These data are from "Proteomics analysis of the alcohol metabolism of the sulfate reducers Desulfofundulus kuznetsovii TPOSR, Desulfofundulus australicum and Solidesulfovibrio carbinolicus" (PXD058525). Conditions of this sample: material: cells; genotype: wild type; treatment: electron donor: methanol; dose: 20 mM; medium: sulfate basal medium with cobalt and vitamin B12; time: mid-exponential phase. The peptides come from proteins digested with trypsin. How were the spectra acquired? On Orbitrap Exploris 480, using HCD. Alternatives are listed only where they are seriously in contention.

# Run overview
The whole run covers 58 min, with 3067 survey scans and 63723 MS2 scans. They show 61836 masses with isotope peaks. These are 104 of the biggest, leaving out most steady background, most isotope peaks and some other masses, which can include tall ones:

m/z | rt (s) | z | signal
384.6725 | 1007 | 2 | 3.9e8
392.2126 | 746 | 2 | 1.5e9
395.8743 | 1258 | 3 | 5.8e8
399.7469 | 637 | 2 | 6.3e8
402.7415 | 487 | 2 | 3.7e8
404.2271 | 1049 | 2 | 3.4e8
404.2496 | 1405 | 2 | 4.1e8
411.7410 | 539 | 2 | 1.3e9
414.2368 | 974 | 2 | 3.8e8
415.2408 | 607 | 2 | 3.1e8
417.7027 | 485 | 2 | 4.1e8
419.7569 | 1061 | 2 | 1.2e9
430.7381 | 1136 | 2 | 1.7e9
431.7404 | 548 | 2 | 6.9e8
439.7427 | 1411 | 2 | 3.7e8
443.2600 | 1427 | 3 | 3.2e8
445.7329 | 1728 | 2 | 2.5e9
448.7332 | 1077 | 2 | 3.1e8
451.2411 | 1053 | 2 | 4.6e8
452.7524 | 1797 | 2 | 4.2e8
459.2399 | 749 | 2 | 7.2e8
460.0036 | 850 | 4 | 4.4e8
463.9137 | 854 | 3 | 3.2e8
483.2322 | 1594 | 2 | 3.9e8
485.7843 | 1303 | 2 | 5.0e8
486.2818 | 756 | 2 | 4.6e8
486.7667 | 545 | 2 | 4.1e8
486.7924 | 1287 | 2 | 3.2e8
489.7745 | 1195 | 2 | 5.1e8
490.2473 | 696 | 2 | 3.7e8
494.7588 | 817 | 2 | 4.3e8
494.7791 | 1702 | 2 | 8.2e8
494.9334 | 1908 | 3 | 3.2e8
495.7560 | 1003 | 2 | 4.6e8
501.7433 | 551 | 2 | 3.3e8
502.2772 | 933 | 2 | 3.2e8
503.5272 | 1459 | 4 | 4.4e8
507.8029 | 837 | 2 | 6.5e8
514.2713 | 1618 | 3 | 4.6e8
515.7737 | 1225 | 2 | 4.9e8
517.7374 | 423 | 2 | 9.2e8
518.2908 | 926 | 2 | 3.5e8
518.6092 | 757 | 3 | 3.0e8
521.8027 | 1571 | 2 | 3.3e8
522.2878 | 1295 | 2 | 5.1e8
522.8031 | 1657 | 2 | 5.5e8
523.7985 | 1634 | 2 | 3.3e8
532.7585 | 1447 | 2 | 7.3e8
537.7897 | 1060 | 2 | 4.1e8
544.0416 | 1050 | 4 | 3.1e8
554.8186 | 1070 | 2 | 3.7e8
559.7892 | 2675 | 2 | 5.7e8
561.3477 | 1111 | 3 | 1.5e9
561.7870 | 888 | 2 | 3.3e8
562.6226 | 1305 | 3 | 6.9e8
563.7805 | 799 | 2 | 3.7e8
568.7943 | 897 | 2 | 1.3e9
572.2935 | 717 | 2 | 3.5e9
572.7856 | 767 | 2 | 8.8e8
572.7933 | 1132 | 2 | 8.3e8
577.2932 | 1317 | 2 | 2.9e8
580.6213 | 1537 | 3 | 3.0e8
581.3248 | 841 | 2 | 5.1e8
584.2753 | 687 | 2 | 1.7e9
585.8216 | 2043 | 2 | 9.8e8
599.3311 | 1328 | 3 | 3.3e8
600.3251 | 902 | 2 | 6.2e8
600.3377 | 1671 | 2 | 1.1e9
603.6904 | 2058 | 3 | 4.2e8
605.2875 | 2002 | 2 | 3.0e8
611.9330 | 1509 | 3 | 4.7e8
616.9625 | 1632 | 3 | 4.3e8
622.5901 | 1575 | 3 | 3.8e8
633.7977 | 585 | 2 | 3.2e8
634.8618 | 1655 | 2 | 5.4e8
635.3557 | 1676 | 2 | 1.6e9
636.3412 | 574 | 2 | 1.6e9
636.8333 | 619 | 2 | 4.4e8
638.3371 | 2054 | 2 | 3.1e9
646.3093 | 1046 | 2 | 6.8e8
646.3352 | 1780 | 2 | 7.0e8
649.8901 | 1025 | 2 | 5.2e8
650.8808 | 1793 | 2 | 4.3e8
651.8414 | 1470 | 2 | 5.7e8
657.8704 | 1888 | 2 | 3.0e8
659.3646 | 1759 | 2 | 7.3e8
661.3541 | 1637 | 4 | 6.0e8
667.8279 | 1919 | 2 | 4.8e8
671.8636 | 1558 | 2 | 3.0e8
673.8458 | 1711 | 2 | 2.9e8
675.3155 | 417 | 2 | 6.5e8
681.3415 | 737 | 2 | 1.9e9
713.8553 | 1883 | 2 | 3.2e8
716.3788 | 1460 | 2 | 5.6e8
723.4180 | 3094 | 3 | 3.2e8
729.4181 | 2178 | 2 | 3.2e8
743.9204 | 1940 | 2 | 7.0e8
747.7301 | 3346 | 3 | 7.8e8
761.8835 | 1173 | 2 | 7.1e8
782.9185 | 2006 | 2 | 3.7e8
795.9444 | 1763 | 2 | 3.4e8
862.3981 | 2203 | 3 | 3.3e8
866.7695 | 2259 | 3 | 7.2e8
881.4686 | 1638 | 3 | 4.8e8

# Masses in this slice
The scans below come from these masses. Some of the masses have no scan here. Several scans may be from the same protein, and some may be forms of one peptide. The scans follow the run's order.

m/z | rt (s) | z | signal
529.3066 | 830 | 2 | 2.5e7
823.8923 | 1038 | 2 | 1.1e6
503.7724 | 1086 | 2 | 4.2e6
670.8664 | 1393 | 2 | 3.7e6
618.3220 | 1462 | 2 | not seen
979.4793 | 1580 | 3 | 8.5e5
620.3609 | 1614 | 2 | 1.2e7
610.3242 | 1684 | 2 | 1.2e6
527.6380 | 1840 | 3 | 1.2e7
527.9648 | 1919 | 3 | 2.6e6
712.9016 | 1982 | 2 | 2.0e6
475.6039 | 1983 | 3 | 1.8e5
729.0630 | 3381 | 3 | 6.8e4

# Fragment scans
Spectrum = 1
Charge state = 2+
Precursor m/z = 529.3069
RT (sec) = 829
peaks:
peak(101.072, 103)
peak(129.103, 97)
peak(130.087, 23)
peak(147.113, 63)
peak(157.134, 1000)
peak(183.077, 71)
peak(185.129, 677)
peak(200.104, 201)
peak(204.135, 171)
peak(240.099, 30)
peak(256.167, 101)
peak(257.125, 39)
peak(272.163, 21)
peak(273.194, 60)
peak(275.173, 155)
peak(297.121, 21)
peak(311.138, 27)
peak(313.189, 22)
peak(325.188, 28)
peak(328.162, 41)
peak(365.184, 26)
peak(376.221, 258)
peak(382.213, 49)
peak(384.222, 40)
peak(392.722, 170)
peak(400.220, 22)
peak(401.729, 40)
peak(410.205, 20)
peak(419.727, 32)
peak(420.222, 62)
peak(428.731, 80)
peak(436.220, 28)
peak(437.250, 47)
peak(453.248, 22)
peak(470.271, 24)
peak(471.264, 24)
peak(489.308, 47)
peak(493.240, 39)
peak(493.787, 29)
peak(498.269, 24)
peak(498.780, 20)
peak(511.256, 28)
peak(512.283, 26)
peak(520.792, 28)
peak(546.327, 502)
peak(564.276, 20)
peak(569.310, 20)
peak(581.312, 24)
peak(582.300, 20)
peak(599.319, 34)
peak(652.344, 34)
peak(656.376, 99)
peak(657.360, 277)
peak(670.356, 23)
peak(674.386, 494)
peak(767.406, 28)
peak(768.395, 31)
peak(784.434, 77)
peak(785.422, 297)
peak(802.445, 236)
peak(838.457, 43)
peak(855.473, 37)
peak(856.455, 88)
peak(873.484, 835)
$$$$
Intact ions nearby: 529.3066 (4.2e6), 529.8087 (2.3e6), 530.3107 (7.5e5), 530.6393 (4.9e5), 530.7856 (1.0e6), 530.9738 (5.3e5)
Assignments: {"immonium Q": 101.072, "y1-H2O": 129.103, "y1-NH3": 130.087, "y1": 147.113, "a2": 157.134, "b2": 185.129, "internal AQ": 200.104, "y2": 204.135, "b3": 256.167, "internal QQ": 257.125, "internal GLT": 272.163, "y3": 275.173, "internal LAQ": 313.189, "internal AQQ": 328.162, "y4": 376.221, "b4": 384.222, "y8-H2O++": 392.722, "internal QGLT": 400.220, "y8++": 401.729, "y9-NH3++": 428.731, "y9++": 437.250, "y5": 489.308, "y10++": 493.787, "b5": 512.283, "prec-NH3++": 520.792, "y6": 546.327, "b6": 569.310, "y7-H2O": 656.376, "y7-NH3": 657.360, "y7": 674.386, "y8-H2O": 784.434, "y8-NH3": 785.422, "y8": 802.445, "y9-H2O": 855.473, "y9-NH3": 856.455, "y9": 873.484}
Possible identities:
1) ALAQQGLTAGK	high
Source protein: Dynamin family protein (C3Y92_19490, A0A4P6HRD0, Solidesulfovibrio carbinolicus)

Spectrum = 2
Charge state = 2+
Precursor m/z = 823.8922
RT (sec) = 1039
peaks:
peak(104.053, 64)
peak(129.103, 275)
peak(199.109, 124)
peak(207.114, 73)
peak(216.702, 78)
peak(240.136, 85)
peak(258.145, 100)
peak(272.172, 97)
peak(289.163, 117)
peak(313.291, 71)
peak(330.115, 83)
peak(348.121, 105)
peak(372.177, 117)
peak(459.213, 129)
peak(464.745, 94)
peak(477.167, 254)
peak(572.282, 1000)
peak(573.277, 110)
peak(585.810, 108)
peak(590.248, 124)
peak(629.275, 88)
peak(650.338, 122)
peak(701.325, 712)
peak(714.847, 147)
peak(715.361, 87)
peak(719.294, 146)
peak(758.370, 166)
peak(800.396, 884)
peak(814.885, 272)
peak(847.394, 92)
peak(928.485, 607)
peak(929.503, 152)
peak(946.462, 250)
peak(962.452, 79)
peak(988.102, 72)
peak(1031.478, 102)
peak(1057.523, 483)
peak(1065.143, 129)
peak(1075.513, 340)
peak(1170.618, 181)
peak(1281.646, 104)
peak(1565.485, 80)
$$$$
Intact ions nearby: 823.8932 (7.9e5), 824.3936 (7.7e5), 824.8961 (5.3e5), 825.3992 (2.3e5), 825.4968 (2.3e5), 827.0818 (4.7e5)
Assignments: {"immonium M": 104.053, "internal EK-H2O": 240.136, "internal EK": 258.145, "y3": 289.163, "b3-H2O": 330.115, "b3": 348.121, "internal EEL": 372.177, "internal SEEL": 459.213, "y9++": 464.745, "b4": 477.167, "y6": 572.282, "y11++": 585.810, "b5": 590.248, "y12++": 650.338, "y7": 701.325, "y13++": 714.847, "b6": 719.294, "y14++": 758.370, "y8": 800.396, "prec-H2O++": 814.885, "b7": 847.394, "y9": 928.485, "b8": 946.462, "y10": 1057.523, "b9": 1075.513, "y11": 1170.618, "y12-H2O": 1281.646}
Possible identities:
1) MSEELEKVEPGEGGR	high
Source protein: Dynamin family protein (C3Y92_19490, A0A4P6HRD0, Solidesulfovibrio carbinolicus)

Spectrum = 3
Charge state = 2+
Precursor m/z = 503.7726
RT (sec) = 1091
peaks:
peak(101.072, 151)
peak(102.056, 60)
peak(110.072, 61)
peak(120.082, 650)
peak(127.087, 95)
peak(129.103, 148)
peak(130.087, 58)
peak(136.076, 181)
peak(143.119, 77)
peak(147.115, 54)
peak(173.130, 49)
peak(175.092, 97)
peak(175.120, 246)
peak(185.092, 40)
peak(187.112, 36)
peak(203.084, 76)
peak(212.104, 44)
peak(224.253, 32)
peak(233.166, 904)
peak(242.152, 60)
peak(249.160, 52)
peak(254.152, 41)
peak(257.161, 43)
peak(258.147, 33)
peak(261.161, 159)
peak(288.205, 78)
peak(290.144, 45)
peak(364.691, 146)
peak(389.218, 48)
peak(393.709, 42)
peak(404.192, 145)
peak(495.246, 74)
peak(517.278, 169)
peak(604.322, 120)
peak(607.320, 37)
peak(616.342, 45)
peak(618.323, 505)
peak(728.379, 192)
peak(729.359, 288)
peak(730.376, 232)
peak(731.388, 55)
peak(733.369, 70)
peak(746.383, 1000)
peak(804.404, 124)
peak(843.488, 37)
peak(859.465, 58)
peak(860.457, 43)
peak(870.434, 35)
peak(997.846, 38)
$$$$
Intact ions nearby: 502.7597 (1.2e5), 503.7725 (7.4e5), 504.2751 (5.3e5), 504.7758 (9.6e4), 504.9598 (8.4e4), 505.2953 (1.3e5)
Assignments: {"immonium Q": 101.072, "immonium F": 120.082, "y1": 175.120, "a2": 233.166, "internal IQ": 242.152, "b2": 261.161, "y2": 290.144, "y6-H2O++": 364.691, "b3": 389.218, "y3": 404.192, "y4": 517.278, "y5": 618.323, "y6-H2O": 728.379, "y6-NH3": 729.359, "y6": 746.383, "y7": 859.465}
Possible identities:
1) FIQTLNDR	high
Source protein: Dynamin family protein (C3Y92_19490, A0A4P6HRD0, Solidesulfovibrio carbinolicus)

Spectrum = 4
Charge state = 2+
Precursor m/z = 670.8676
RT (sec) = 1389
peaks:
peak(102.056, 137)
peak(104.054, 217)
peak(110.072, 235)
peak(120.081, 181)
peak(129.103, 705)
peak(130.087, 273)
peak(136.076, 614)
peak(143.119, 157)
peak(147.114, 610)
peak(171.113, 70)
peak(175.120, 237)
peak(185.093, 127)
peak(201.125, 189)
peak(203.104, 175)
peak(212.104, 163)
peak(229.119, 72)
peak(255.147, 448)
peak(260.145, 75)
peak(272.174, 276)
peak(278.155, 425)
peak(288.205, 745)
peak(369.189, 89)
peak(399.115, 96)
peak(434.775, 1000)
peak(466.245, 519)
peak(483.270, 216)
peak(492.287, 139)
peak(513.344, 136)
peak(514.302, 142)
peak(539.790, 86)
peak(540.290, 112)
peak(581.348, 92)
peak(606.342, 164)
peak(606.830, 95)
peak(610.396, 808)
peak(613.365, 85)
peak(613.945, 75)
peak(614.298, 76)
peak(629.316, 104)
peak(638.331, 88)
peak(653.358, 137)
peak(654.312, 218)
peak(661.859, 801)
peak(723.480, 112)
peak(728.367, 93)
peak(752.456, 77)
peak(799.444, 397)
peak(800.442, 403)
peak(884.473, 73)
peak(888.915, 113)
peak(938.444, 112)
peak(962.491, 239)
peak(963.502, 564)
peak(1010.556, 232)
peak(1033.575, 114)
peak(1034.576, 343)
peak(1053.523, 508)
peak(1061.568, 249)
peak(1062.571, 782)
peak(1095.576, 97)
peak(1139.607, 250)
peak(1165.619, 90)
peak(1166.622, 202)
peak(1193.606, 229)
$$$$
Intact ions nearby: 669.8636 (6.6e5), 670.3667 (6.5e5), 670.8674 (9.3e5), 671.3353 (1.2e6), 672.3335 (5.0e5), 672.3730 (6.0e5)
Assignments: {"a1": 102.056, "y1": 175.120, "a2": 201.125, "b2": 229.119, "y2": 288.205, "y7++": 434.775, "y8++": 492.287, "y4": 514.302, "y10++": 606.342, "y5": 613.365, "prec-H2O++": 661.859, "b6": 728.367, "y6-NH3": 752.456, "b9": 1053.523, "y9-NH3": 1095.576, "b10": 1166.622}
Possible identities:
1) EVEDVRVPELR	high
Source protein: Dynamin family protein (C3Y92_19490, A0A4P6HRD0, Solidesulfovibrio carbinolicus)
Apparently also in the isolation window: TTEGDDLPPGVIK, charge 2, m/z 671.35; its peaks: y1 147.114, b2 203.104, y5 513.344, y6 610.396, y7 723.480, y10 1010.556, y11 1139.607

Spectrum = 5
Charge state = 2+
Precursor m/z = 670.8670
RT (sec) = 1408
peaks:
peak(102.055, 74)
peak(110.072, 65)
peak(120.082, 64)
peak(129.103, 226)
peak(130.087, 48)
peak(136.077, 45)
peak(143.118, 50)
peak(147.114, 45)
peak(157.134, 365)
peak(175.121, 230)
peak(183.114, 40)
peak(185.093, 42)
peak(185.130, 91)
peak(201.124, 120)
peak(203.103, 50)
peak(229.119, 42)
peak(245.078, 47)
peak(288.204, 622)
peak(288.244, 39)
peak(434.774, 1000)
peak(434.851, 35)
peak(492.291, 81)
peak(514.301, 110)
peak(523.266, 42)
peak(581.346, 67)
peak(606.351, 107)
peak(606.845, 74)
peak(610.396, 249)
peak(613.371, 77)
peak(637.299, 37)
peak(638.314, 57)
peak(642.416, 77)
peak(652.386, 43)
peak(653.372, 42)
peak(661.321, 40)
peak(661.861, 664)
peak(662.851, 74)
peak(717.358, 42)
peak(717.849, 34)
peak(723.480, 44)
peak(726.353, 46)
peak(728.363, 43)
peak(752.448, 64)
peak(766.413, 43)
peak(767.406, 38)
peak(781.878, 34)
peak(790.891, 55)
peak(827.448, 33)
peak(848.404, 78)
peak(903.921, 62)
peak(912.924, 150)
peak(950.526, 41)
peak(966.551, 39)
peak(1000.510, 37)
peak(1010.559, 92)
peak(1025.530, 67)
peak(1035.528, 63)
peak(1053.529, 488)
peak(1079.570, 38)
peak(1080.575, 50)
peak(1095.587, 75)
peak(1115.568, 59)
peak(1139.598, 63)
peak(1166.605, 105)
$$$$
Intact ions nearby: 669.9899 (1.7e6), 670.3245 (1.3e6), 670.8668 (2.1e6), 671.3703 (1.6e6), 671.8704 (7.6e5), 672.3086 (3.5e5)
The same precursor as scan 4 and at about the same time. Shared peaks include scan 4's b10, y1, y2, y4, y5, y7++, y8++ and y10++.
Assignments: {"a1": 102.055, "y1": 175.121, "a2": 201.124, "b2": 229.119, "internal ED": 245.078, "y2": 288.204, "y7++": 434.774, "y8++": 492.291, "y4": 514.301, "y10++": 606.351, "y5": 613.371, "prec-H2O++": 661.861, "b6": 728.363, "y6-NH3": 752.448, "y8-NH3": 966.551, "a9": 1025.530, "b9-H2O": 1035.528, "b9": 1053.529, "y9-NH3": 1095.587, "b10": 1166.605}
Possible identities:
1) EVEDVRVPELR	high
Source protein: Dynamin family protein (C3Y92_19490, A0A4P6HRD0, Solidesulfovibrio carbinolicus)

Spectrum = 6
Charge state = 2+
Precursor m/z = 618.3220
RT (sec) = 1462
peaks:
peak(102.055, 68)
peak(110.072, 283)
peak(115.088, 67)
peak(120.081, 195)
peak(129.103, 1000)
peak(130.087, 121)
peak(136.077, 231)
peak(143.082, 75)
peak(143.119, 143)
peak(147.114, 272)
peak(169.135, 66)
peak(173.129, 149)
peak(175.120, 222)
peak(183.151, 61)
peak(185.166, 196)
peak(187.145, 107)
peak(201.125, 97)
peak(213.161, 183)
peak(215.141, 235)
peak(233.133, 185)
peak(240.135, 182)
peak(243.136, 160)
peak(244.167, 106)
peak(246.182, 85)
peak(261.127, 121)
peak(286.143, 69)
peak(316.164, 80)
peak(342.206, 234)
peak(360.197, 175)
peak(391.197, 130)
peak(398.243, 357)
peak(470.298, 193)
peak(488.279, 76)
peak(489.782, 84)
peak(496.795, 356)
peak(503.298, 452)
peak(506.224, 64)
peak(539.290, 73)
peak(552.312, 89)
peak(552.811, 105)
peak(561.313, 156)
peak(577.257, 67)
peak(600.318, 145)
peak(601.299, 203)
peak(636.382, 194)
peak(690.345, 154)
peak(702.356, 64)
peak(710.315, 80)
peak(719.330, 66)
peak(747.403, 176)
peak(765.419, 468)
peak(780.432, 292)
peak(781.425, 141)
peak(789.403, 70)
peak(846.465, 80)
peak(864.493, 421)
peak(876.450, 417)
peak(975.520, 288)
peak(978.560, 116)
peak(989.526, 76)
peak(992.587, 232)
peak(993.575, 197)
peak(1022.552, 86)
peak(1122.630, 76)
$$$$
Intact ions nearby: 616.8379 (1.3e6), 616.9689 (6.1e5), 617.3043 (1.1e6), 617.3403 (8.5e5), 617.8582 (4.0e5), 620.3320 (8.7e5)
Assignments: {"immonium E": 102.055, "y1": 175.120, "a2": 233.133, "b2": 261.127, "b3": 360.197, "y3": 391.197, "y4": 506.224, "y5": 577.257, "y6": 690.345, "y7": 789.403, "y8": 876.450, "y9": 975.520}
Possible identities:
1) M[+15.9949]LVSVIADSER	high
Source protein: Dynamin family protein (C3Y92_19490, A0A4P6HRD0, Solidesulfovibrio carbinolicus)

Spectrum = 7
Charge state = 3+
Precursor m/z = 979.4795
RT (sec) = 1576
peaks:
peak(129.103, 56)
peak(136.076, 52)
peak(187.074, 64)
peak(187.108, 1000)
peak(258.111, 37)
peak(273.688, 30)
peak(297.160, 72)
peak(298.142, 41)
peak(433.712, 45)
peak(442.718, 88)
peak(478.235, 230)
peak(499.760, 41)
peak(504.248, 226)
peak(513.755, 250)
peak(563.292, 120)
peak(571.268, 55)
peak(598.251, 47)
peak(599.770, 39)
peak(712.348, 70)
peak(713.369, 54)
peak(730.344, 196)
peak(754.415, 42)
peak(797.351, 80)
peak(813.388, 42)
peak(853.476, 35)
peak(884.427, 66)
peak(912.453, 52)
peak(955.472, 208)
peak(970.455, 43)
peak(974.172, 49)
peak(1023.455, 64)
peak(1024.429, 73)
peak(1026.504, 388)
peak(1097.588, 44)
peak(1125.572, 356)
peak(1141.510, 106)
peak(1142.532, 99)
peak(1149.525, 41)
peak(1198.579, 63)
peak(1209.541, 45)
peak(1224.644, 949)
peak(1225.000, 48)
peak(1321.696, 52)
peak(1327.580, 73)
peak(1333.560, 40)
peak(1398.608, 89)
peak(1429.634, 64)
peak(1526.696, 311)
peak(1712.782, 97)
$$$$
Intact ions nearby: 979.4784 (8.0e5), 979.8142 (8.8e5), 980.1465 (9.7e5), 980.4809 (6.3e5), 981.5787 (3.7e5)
Assignments: {"immonium Y": 136.076, "y2": 187.108, "internal GEA": 258.111, "y3-NH3": 298.142, "b9-H2O++": 433.712, "b9++": 442.718, "b10++": 478.235, "internal PPPPD": 504.248, "b11++": 513.755, "b12++": 563.292, "internal PQGEGE": 598.251, "b7": 712.348, "b8": 813.388, "b9": 884.427, "b10": 955.472, "b11": 1026.504, "b12": 1125.572, "y12": 1209.541, "b13": 1224.644, "b14": 1321.696, "y17": 1712.782}
Possible identities:
1) YAHPSGVTAAAVVPPPPDPEPQGEGEAQPA	fairly high
Source protein: Dynamin family protein (C3Y92_19490, A0A4P6HRD0, Solidesulfovibrio carbinolicus)

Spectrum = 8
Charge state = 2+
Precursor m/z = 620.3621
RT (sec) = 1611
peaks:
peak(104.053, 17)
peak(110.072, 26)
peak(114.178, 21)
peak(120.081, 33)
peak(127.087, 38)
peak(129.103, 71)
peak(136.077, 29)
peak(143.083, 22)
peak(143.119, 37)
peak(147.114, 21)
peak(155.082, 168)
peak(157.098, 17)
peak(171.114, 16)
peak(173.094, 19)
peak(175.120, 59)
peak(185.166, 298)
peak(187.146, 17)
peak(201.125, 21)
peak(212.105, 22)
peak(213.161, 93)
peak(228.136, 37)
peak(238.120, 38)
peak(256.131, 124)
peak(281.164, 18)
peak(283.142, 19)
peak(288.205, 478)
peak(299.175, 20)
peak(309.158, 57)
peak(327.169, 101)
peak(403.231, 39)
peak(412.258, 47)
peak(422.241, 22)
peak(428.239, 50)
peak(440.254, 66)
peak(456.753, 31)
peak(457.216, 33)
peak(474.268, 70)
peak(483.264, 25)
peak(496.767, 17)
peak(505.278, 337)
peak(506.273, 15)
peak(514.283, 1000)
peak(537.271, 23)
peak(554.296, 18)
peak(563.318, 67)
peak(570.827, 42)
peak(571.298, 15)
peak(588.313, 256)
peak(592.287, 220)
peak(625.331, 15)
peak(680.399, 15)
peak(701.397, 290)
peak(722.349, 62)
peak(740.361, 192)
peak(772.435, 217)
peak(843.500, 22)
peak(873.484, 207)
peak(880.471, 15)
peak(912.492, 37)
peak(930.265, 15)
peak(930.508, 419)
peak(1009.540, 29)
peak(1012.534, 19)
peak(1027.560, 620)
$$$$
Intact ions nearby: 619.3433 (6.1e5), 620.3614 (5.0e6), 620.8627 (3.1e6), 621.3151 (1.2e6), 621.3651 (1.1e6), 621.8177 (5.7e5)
Assignments: {"internal PG-CO": 127.087, "internal PG": 155.082, "internal TA": 173.094, "y1": 175.120, "a2": 185.166, "b2": 213.161, "internal LN": 228.136, "internal PGT-H2O": 238.120, "internal PGT": 256.131, "y2": 288.205, "internal ALN": 299.175, "internal PGTA": 327.169, "y3": 403.231, "y8-H2O++": 428.239, "internal PGTAL": 440.254, "y9-H2O++": 456.753, "y4": 474.268, "y10-H2O++": 505.278, "y10++": 514.283, "internal PGTALN": 554.296, "y11++": 570.827, "y5": 588.313, "y6": 701.397, "y7": 772.435, "y8": 873.484, "y9-H2O": 912.492, "y9": 930.508, "y10-H2O": 1009.540, "y10": 1027.560}
Possible identities:
1) VLPGTALNADLR	high
Source protein: Dynamin family protein (C3Y92_19490, A0A4P6HRD0, Solidesulfovibrio carbinolicus)

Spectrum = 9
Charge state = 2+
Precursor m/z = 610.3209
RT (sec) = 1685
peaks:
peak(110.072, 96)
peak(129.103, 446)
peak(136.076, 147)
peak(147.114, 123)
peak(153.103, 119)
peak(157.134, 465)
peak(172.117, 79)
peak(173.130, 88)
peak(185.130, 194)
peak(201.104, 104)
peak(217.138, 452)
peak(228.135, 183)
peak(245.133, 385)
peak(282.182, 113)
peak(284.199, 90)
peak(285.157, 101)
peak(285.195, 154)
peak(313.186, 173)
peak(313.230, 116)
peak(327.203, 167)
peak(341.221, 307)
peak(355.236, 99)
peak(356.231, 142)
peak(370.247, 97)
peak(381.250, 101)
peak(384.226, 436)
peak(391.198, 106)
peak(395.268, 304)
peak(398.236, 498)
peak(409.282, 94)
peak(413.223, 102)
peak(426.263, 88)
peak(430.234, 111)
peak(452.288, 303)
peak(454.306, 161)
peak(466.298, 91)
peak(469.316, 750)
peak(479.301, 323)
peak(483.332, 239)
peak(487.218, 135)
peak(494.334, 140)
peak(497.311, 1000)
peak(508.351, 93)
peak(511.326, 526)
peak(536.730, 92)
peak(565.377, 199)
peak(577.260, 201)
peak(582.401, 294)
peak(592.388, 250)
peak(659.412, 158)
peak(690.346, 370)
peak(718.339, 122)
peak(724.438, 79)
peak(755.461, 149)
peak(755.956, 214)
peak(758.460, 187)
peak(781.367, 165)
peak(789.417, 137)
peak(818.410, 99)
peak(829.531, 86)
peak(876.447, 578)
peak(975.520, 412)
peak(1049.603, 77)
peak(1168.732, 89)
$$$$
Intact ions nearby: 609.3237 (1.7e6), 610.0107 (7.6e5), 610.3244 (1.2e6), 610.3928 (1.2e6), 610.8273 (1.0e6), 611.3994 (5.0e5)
Relative to scan 6, this peptide measures about 16.00 Da lighter. Shared peaks include scan 6's y3, y5, y6, y7, y8 and y9.
Assignments: {"a2": 217.138, "b2": 245.133, "y3": 391.198, "b4-H2O": 413.223, "y5": 577.260, "y6": 690.346, "y7": 789.417, "y8": 876.447, "y9": 975.520}
Possible identities:
1) MLVSVIADSER	fairly high
Source protein: Dynamin family protein (C3Y92_19490, A0A4P6HRD0, Solidesulfovibrio carbinolicus)

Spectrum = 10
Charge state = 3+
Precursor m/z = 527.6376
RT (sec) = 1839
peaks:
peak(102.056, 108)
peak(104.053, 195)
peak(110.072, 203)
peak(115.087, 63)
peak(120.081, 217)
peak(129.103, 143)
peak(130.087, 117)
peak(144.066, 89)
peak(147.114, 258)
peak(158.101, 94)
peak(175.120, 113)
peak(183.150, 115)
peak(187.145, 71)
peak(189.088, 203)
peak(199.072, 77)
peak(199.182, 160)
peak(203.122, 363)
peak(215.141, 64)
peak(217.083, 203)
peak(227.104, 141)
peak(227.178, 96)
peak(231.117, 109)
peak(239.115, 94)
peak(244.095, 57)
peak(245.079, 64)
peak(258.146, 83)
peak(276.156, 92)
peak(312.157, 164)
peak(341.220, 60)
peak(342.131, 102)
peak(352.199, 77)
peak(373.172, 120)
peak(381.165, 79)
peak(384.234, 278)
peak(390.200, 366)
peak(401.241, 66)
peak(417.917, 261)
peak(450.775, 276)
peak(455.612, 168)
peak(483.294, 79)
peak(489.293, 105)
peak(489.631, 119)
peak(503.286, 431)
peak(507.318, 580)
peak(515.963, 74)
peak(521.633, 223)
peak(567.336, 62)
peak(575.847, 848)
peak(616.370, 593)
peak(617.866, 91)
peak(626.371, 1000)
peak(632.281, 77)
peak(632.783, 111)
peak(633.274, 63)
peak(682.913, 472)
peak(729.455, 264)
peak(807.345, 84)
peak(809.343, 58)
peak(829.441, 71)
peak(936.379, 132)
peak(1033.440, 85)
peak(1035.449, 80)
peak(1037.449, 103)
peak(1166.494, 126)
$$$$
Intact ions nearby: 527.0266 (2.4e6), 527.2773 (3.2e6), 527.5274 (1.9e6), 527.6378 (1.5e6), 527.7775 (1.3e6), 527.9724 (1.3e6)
Assignments: {"immonium H": 110.072, "y1": 175.120, "a2": 189.088, "b2-H2O": 199.072, "b2": 217.083, "b3-H2O": 312.157, "internal LTH": 352.199, "y7++": 401.241, "y11+++": 417.917, "y8++": 450.775, "y12+++": 455.612, "y13+++": 489.293, "y13+++ M+1": 489.631, "y9++": 507.318, "prec-H2O+++": 521.633, "y10-NH3++": 567.336, "y10++": 575.847, "y11++": 626.371, "y12++": 682.913}
Possible identities:
1) DTLTHLVAATINRR	high
Source protein: Dynamin family protein (C3Y92_19490, A0A4P6HRD0, Solidesulfovibrio carbinolicus)

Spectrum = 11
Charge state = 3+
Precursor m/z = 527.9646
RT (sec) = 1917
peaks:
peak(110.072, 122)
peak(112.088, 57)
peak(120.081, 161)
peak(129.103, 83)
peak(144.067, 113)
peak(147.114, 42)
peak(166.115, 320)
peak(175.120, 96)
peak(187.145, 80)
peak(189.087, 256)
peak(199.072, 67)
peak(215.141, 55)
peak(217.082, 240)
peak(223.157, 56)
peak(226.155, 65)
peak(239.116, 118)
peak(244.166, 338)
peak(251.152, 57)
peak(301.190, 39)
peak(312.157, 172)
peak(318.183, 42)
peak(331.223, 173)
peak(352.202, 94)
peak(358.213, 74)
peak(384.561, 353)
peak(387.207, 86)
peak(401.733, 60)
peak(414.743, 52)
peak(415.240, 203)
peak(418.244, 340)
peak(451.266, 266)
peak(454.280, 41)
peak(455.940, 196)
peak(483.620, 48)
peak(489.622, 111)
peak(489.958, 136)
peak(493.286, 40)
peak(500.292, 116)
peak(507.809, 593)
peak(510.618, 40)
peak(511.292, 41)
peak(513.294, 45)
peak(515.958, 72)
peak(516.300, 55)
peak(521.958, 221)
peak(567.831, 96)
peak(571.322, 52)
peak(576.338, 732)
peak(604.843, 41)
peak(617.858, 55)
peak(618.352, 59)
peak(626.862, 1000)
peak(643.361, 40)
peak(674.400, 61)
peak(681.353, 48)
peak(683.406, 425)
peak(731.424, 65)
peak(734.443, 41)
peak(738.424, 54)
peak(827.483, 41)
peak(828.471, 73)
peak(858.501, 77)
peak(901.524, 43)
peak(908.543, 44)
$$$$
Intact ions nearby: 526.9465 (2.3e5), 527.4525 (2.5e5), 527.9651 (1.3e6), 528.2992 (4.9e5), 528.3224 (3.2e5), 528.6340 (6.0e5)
Relative to scan 10, the neutral mass is about 0.98 Da heavier. Recurring here: scan 10's b2 and y1. Shifted by that mass, divided by the ion's charge: that scan's y7++ to 401.733, y8++ to 451.266, y9++ to 507.809, y10++ to 576.338, y11++ to 626.862.
Assignments: {"immonium H": 110.072, "immonium R-NH3": 112.088, "y2++": 166.115, "y1": 175.120, "internal TL-CO": 187.145, "a2": 189.087, "b2-H2O": 199.072, "internal TL": 215.141, "b2": 217.082, "internal HL-CO": 223.157, "internal TH": 239.116, "internal HL": 251.152, "b3-H2O": 312.157, "y2": 331.223, "internal LTH": 352.202, "y7++": 401.733, "y11+++": 418.244, "y8++": 451.266, "y12+++": 455.940, "y13+++": 489.622, "y13+++ M+1": 489.958, "y9++": 507.809, "prec-H2O+++": 521.958, "y10-NH3++": 567.831, "y10++": 576.338, "y11-H2O++": 617.858, "y11-NH3++": 618.352, "y11++": 626.862, "y5-NH3": 643.361, "y12-H2O++": 674.400, "b6": 681.353, "y12++": 683.406, "y6": 731.424, "y8": 901.524}
Possible identities:
1) DTLTHLVAATIN[+0.9840]RR	high
Source protein: Dynamin family protein (C3Y92_19490, A0A4P6HRD0, Solidesulfovibrio carbinolicus)

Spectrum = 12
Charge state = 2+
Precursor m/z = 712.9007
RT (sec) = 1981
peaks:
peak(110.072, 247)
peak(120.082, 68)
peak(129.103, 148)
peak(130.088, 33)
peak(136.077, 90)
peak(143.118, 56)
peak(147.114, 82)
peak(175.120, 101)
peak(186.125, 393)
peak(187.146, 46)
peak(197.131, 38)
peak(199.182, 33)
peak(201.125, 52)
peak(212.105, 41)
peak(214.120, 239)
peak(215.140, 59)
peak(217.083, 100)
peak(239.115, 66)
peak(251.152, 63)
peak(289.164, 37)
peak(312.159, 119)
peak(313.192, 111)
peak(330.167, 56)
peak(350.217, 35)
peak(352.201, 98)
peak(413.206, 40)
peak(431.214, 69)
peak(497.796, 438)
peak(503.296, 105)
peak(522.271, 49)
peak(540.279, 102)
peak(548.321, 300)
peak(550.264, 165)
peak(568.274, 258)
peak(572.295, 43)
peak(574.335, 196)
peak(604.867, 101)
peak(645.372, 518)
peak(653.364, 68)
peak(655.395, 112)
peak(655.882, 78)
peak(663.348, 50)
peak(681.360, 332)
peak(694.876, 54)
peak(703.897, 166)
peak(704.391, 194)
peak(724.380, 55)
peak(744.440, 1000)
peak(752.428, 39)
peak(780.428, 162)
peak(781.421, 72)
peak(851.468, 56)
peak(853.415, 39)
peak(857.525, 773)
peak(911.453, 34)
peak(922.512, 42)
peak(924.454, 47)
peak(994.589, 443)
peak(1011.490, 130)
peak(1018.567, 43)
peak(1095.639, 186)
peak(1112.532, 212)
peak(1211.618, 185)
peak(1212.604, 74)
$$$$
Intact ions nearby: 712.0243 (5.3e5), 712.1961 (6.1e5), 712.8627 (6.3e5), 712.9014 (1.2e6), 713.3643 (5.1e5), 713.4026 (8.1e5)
Relative to scan 10, this peptide measures about 156.10 Da lighter. Shared peaks include that scan's b2 and y1. Shifted by that mass, divided by the ion's charge: that scan's y10++ to 497.796 (y9++ here), y11++ to 548.321 (y10++ here), y12++ to 604.867 (y11++ here).
Assignments: {"immonium H": 110.072, "y1": 175.120, "internal TL-CO": 187.146, "internal TL-H2O": 197.131, "internal TL": 215.140, "b2": 217.083, "internal TH": 239.115, "internal HL": 251.152, "y2": 289.164, "b3-H2O": 312.159, "b3": 330.167, "internal LTH": 352.201, "b4-H2O": 413.206, "b4": 431.214, "y9++": 497.796, "y4": 503.296, "a5": 540.279, "y10++": 548.321, "b5-H2O": 550.264, "b5": 568.274, "y5": 574.335, "y11++": 604.867, "y6": 645.372, "a6": 653.364, "b6-H2O": 663.348, "b6": 681.360, "prec-H2O++": 703.897, "prec-NH3++": 704.391, "y7": 744.440, "b7": 780.428, "b8": 851.468, "y8": 857.525, "b9": 922.512, "y9": 994.589, "y10": 1095.639}
Possible identities:
1) DTLTHLVAATINR	high
Source protein: Dynamin family protein (C3Y92_19490, A0A4P6HRD0, Solidesulfovibrio carbinolicus)
Apparently also in the isolation window: NVVTSAEFEAMVK, charge 2, m/z 712.86; its peaks: y1 147.114, b2 214.120, y7 853.415, y8 924.454, y9 1011.490, y10 1112.532

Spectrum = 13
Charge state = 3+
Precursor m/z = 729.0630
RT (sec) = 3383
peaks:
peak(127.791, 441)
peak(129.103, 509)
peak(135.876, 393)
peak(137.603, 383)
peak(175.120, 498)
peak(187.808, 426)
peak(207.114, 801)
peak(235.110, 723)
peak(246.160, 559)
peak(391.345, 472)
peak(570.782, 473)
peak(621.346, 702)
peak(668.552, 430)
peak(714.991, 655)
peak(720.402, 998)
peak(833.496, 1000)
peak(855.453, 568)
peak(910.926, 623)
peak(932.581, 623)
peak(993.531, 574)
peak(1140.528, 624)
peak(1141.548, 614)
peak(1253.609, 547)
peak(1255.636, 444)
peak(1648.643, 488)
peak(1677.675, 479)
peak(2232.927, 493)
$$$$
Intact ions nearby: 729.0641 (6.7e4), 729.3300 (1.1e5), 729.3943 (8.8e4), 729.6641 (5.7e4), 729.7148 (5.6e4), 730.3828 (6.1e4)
Assignments: {"y1": 175.120, "y2": 246.160, "b10++": 570.782, "y5": 621.346, "y6": 720.402, "y7": 833.496, "b10": 1140.528, "b11": 1253.609}
Possible identities:
1) ITNHIMDLSDLVLVLFDAR	fairly high
Source protein: Dynamin family protein (C3Y92_19490, A0A4P6HRD0, Solidesulfovibrio carbinolicus)

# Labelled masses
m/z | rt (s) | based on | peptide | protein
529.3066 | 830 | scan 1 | ALAQQGLTAGK | Dynamin family protein (A0A4P6HRD0)
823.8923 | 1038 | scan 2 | MSEELEKVEPGEGGR | Dynamin family protein (A0A4P6HRD0)
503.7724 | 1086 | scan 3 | FIQTLNDR | Dynamin family protein (A0A4P6HRD0)
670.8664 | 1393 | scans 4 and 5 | EVEDVRVPELR | Dynamin family protein (A0A4P6HRD0)
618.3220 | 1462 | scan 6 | M[+15.9949]LVSVIADSER | Dynamin family protein (A0A4P6HRD0)
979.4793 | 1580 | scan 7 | YAHPSGVTAAAVVPPPPDPEPQGEGEAQPA | Dynamin family protein (A0A4P6HRD0)
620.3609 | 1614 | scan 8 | VLPGTALNADLR | Dynamin family protein (A0A4P6HRD0)
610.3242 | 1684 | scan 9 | MLVSVIADSER | Dynamin family protein (A0A4P6HRD0)
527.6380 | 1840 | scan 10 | DTLTHLVAATINRR | Dynamin family protein (A0A4P6HRD0)
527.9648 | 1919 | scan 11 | DTLTHLVAATIN[+0.9840]RR | Dynamin family protein (A0A4P6HRD0)
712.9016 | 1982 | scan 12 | DTLTHLVAATINR | Dynamin family protein (A0A4P6HRD0)
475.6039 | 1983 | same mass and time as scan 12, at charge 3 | DTLTHLVAATINR | Dynamin family protein (A0A4P6HRD0)
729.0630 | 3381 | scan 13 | ITNHIMDLSDLVLVLFDAR | Dynamin family protein (A0A4P6HRD0)

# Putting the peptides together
- Scans 1, 2, 3, 4, 5, 6, 7, 8, 9, 10, 11, 12 and 13: 10 peptides of Dynamin family protein (C3Y92_19490, A0A4P6HRD0, Solidesulfovibrio carbinolicus). These scans cover residues 107-118, 124-138, 176-194, 203-216, 247-257, 315-325 and 452-500 of its 500 residues.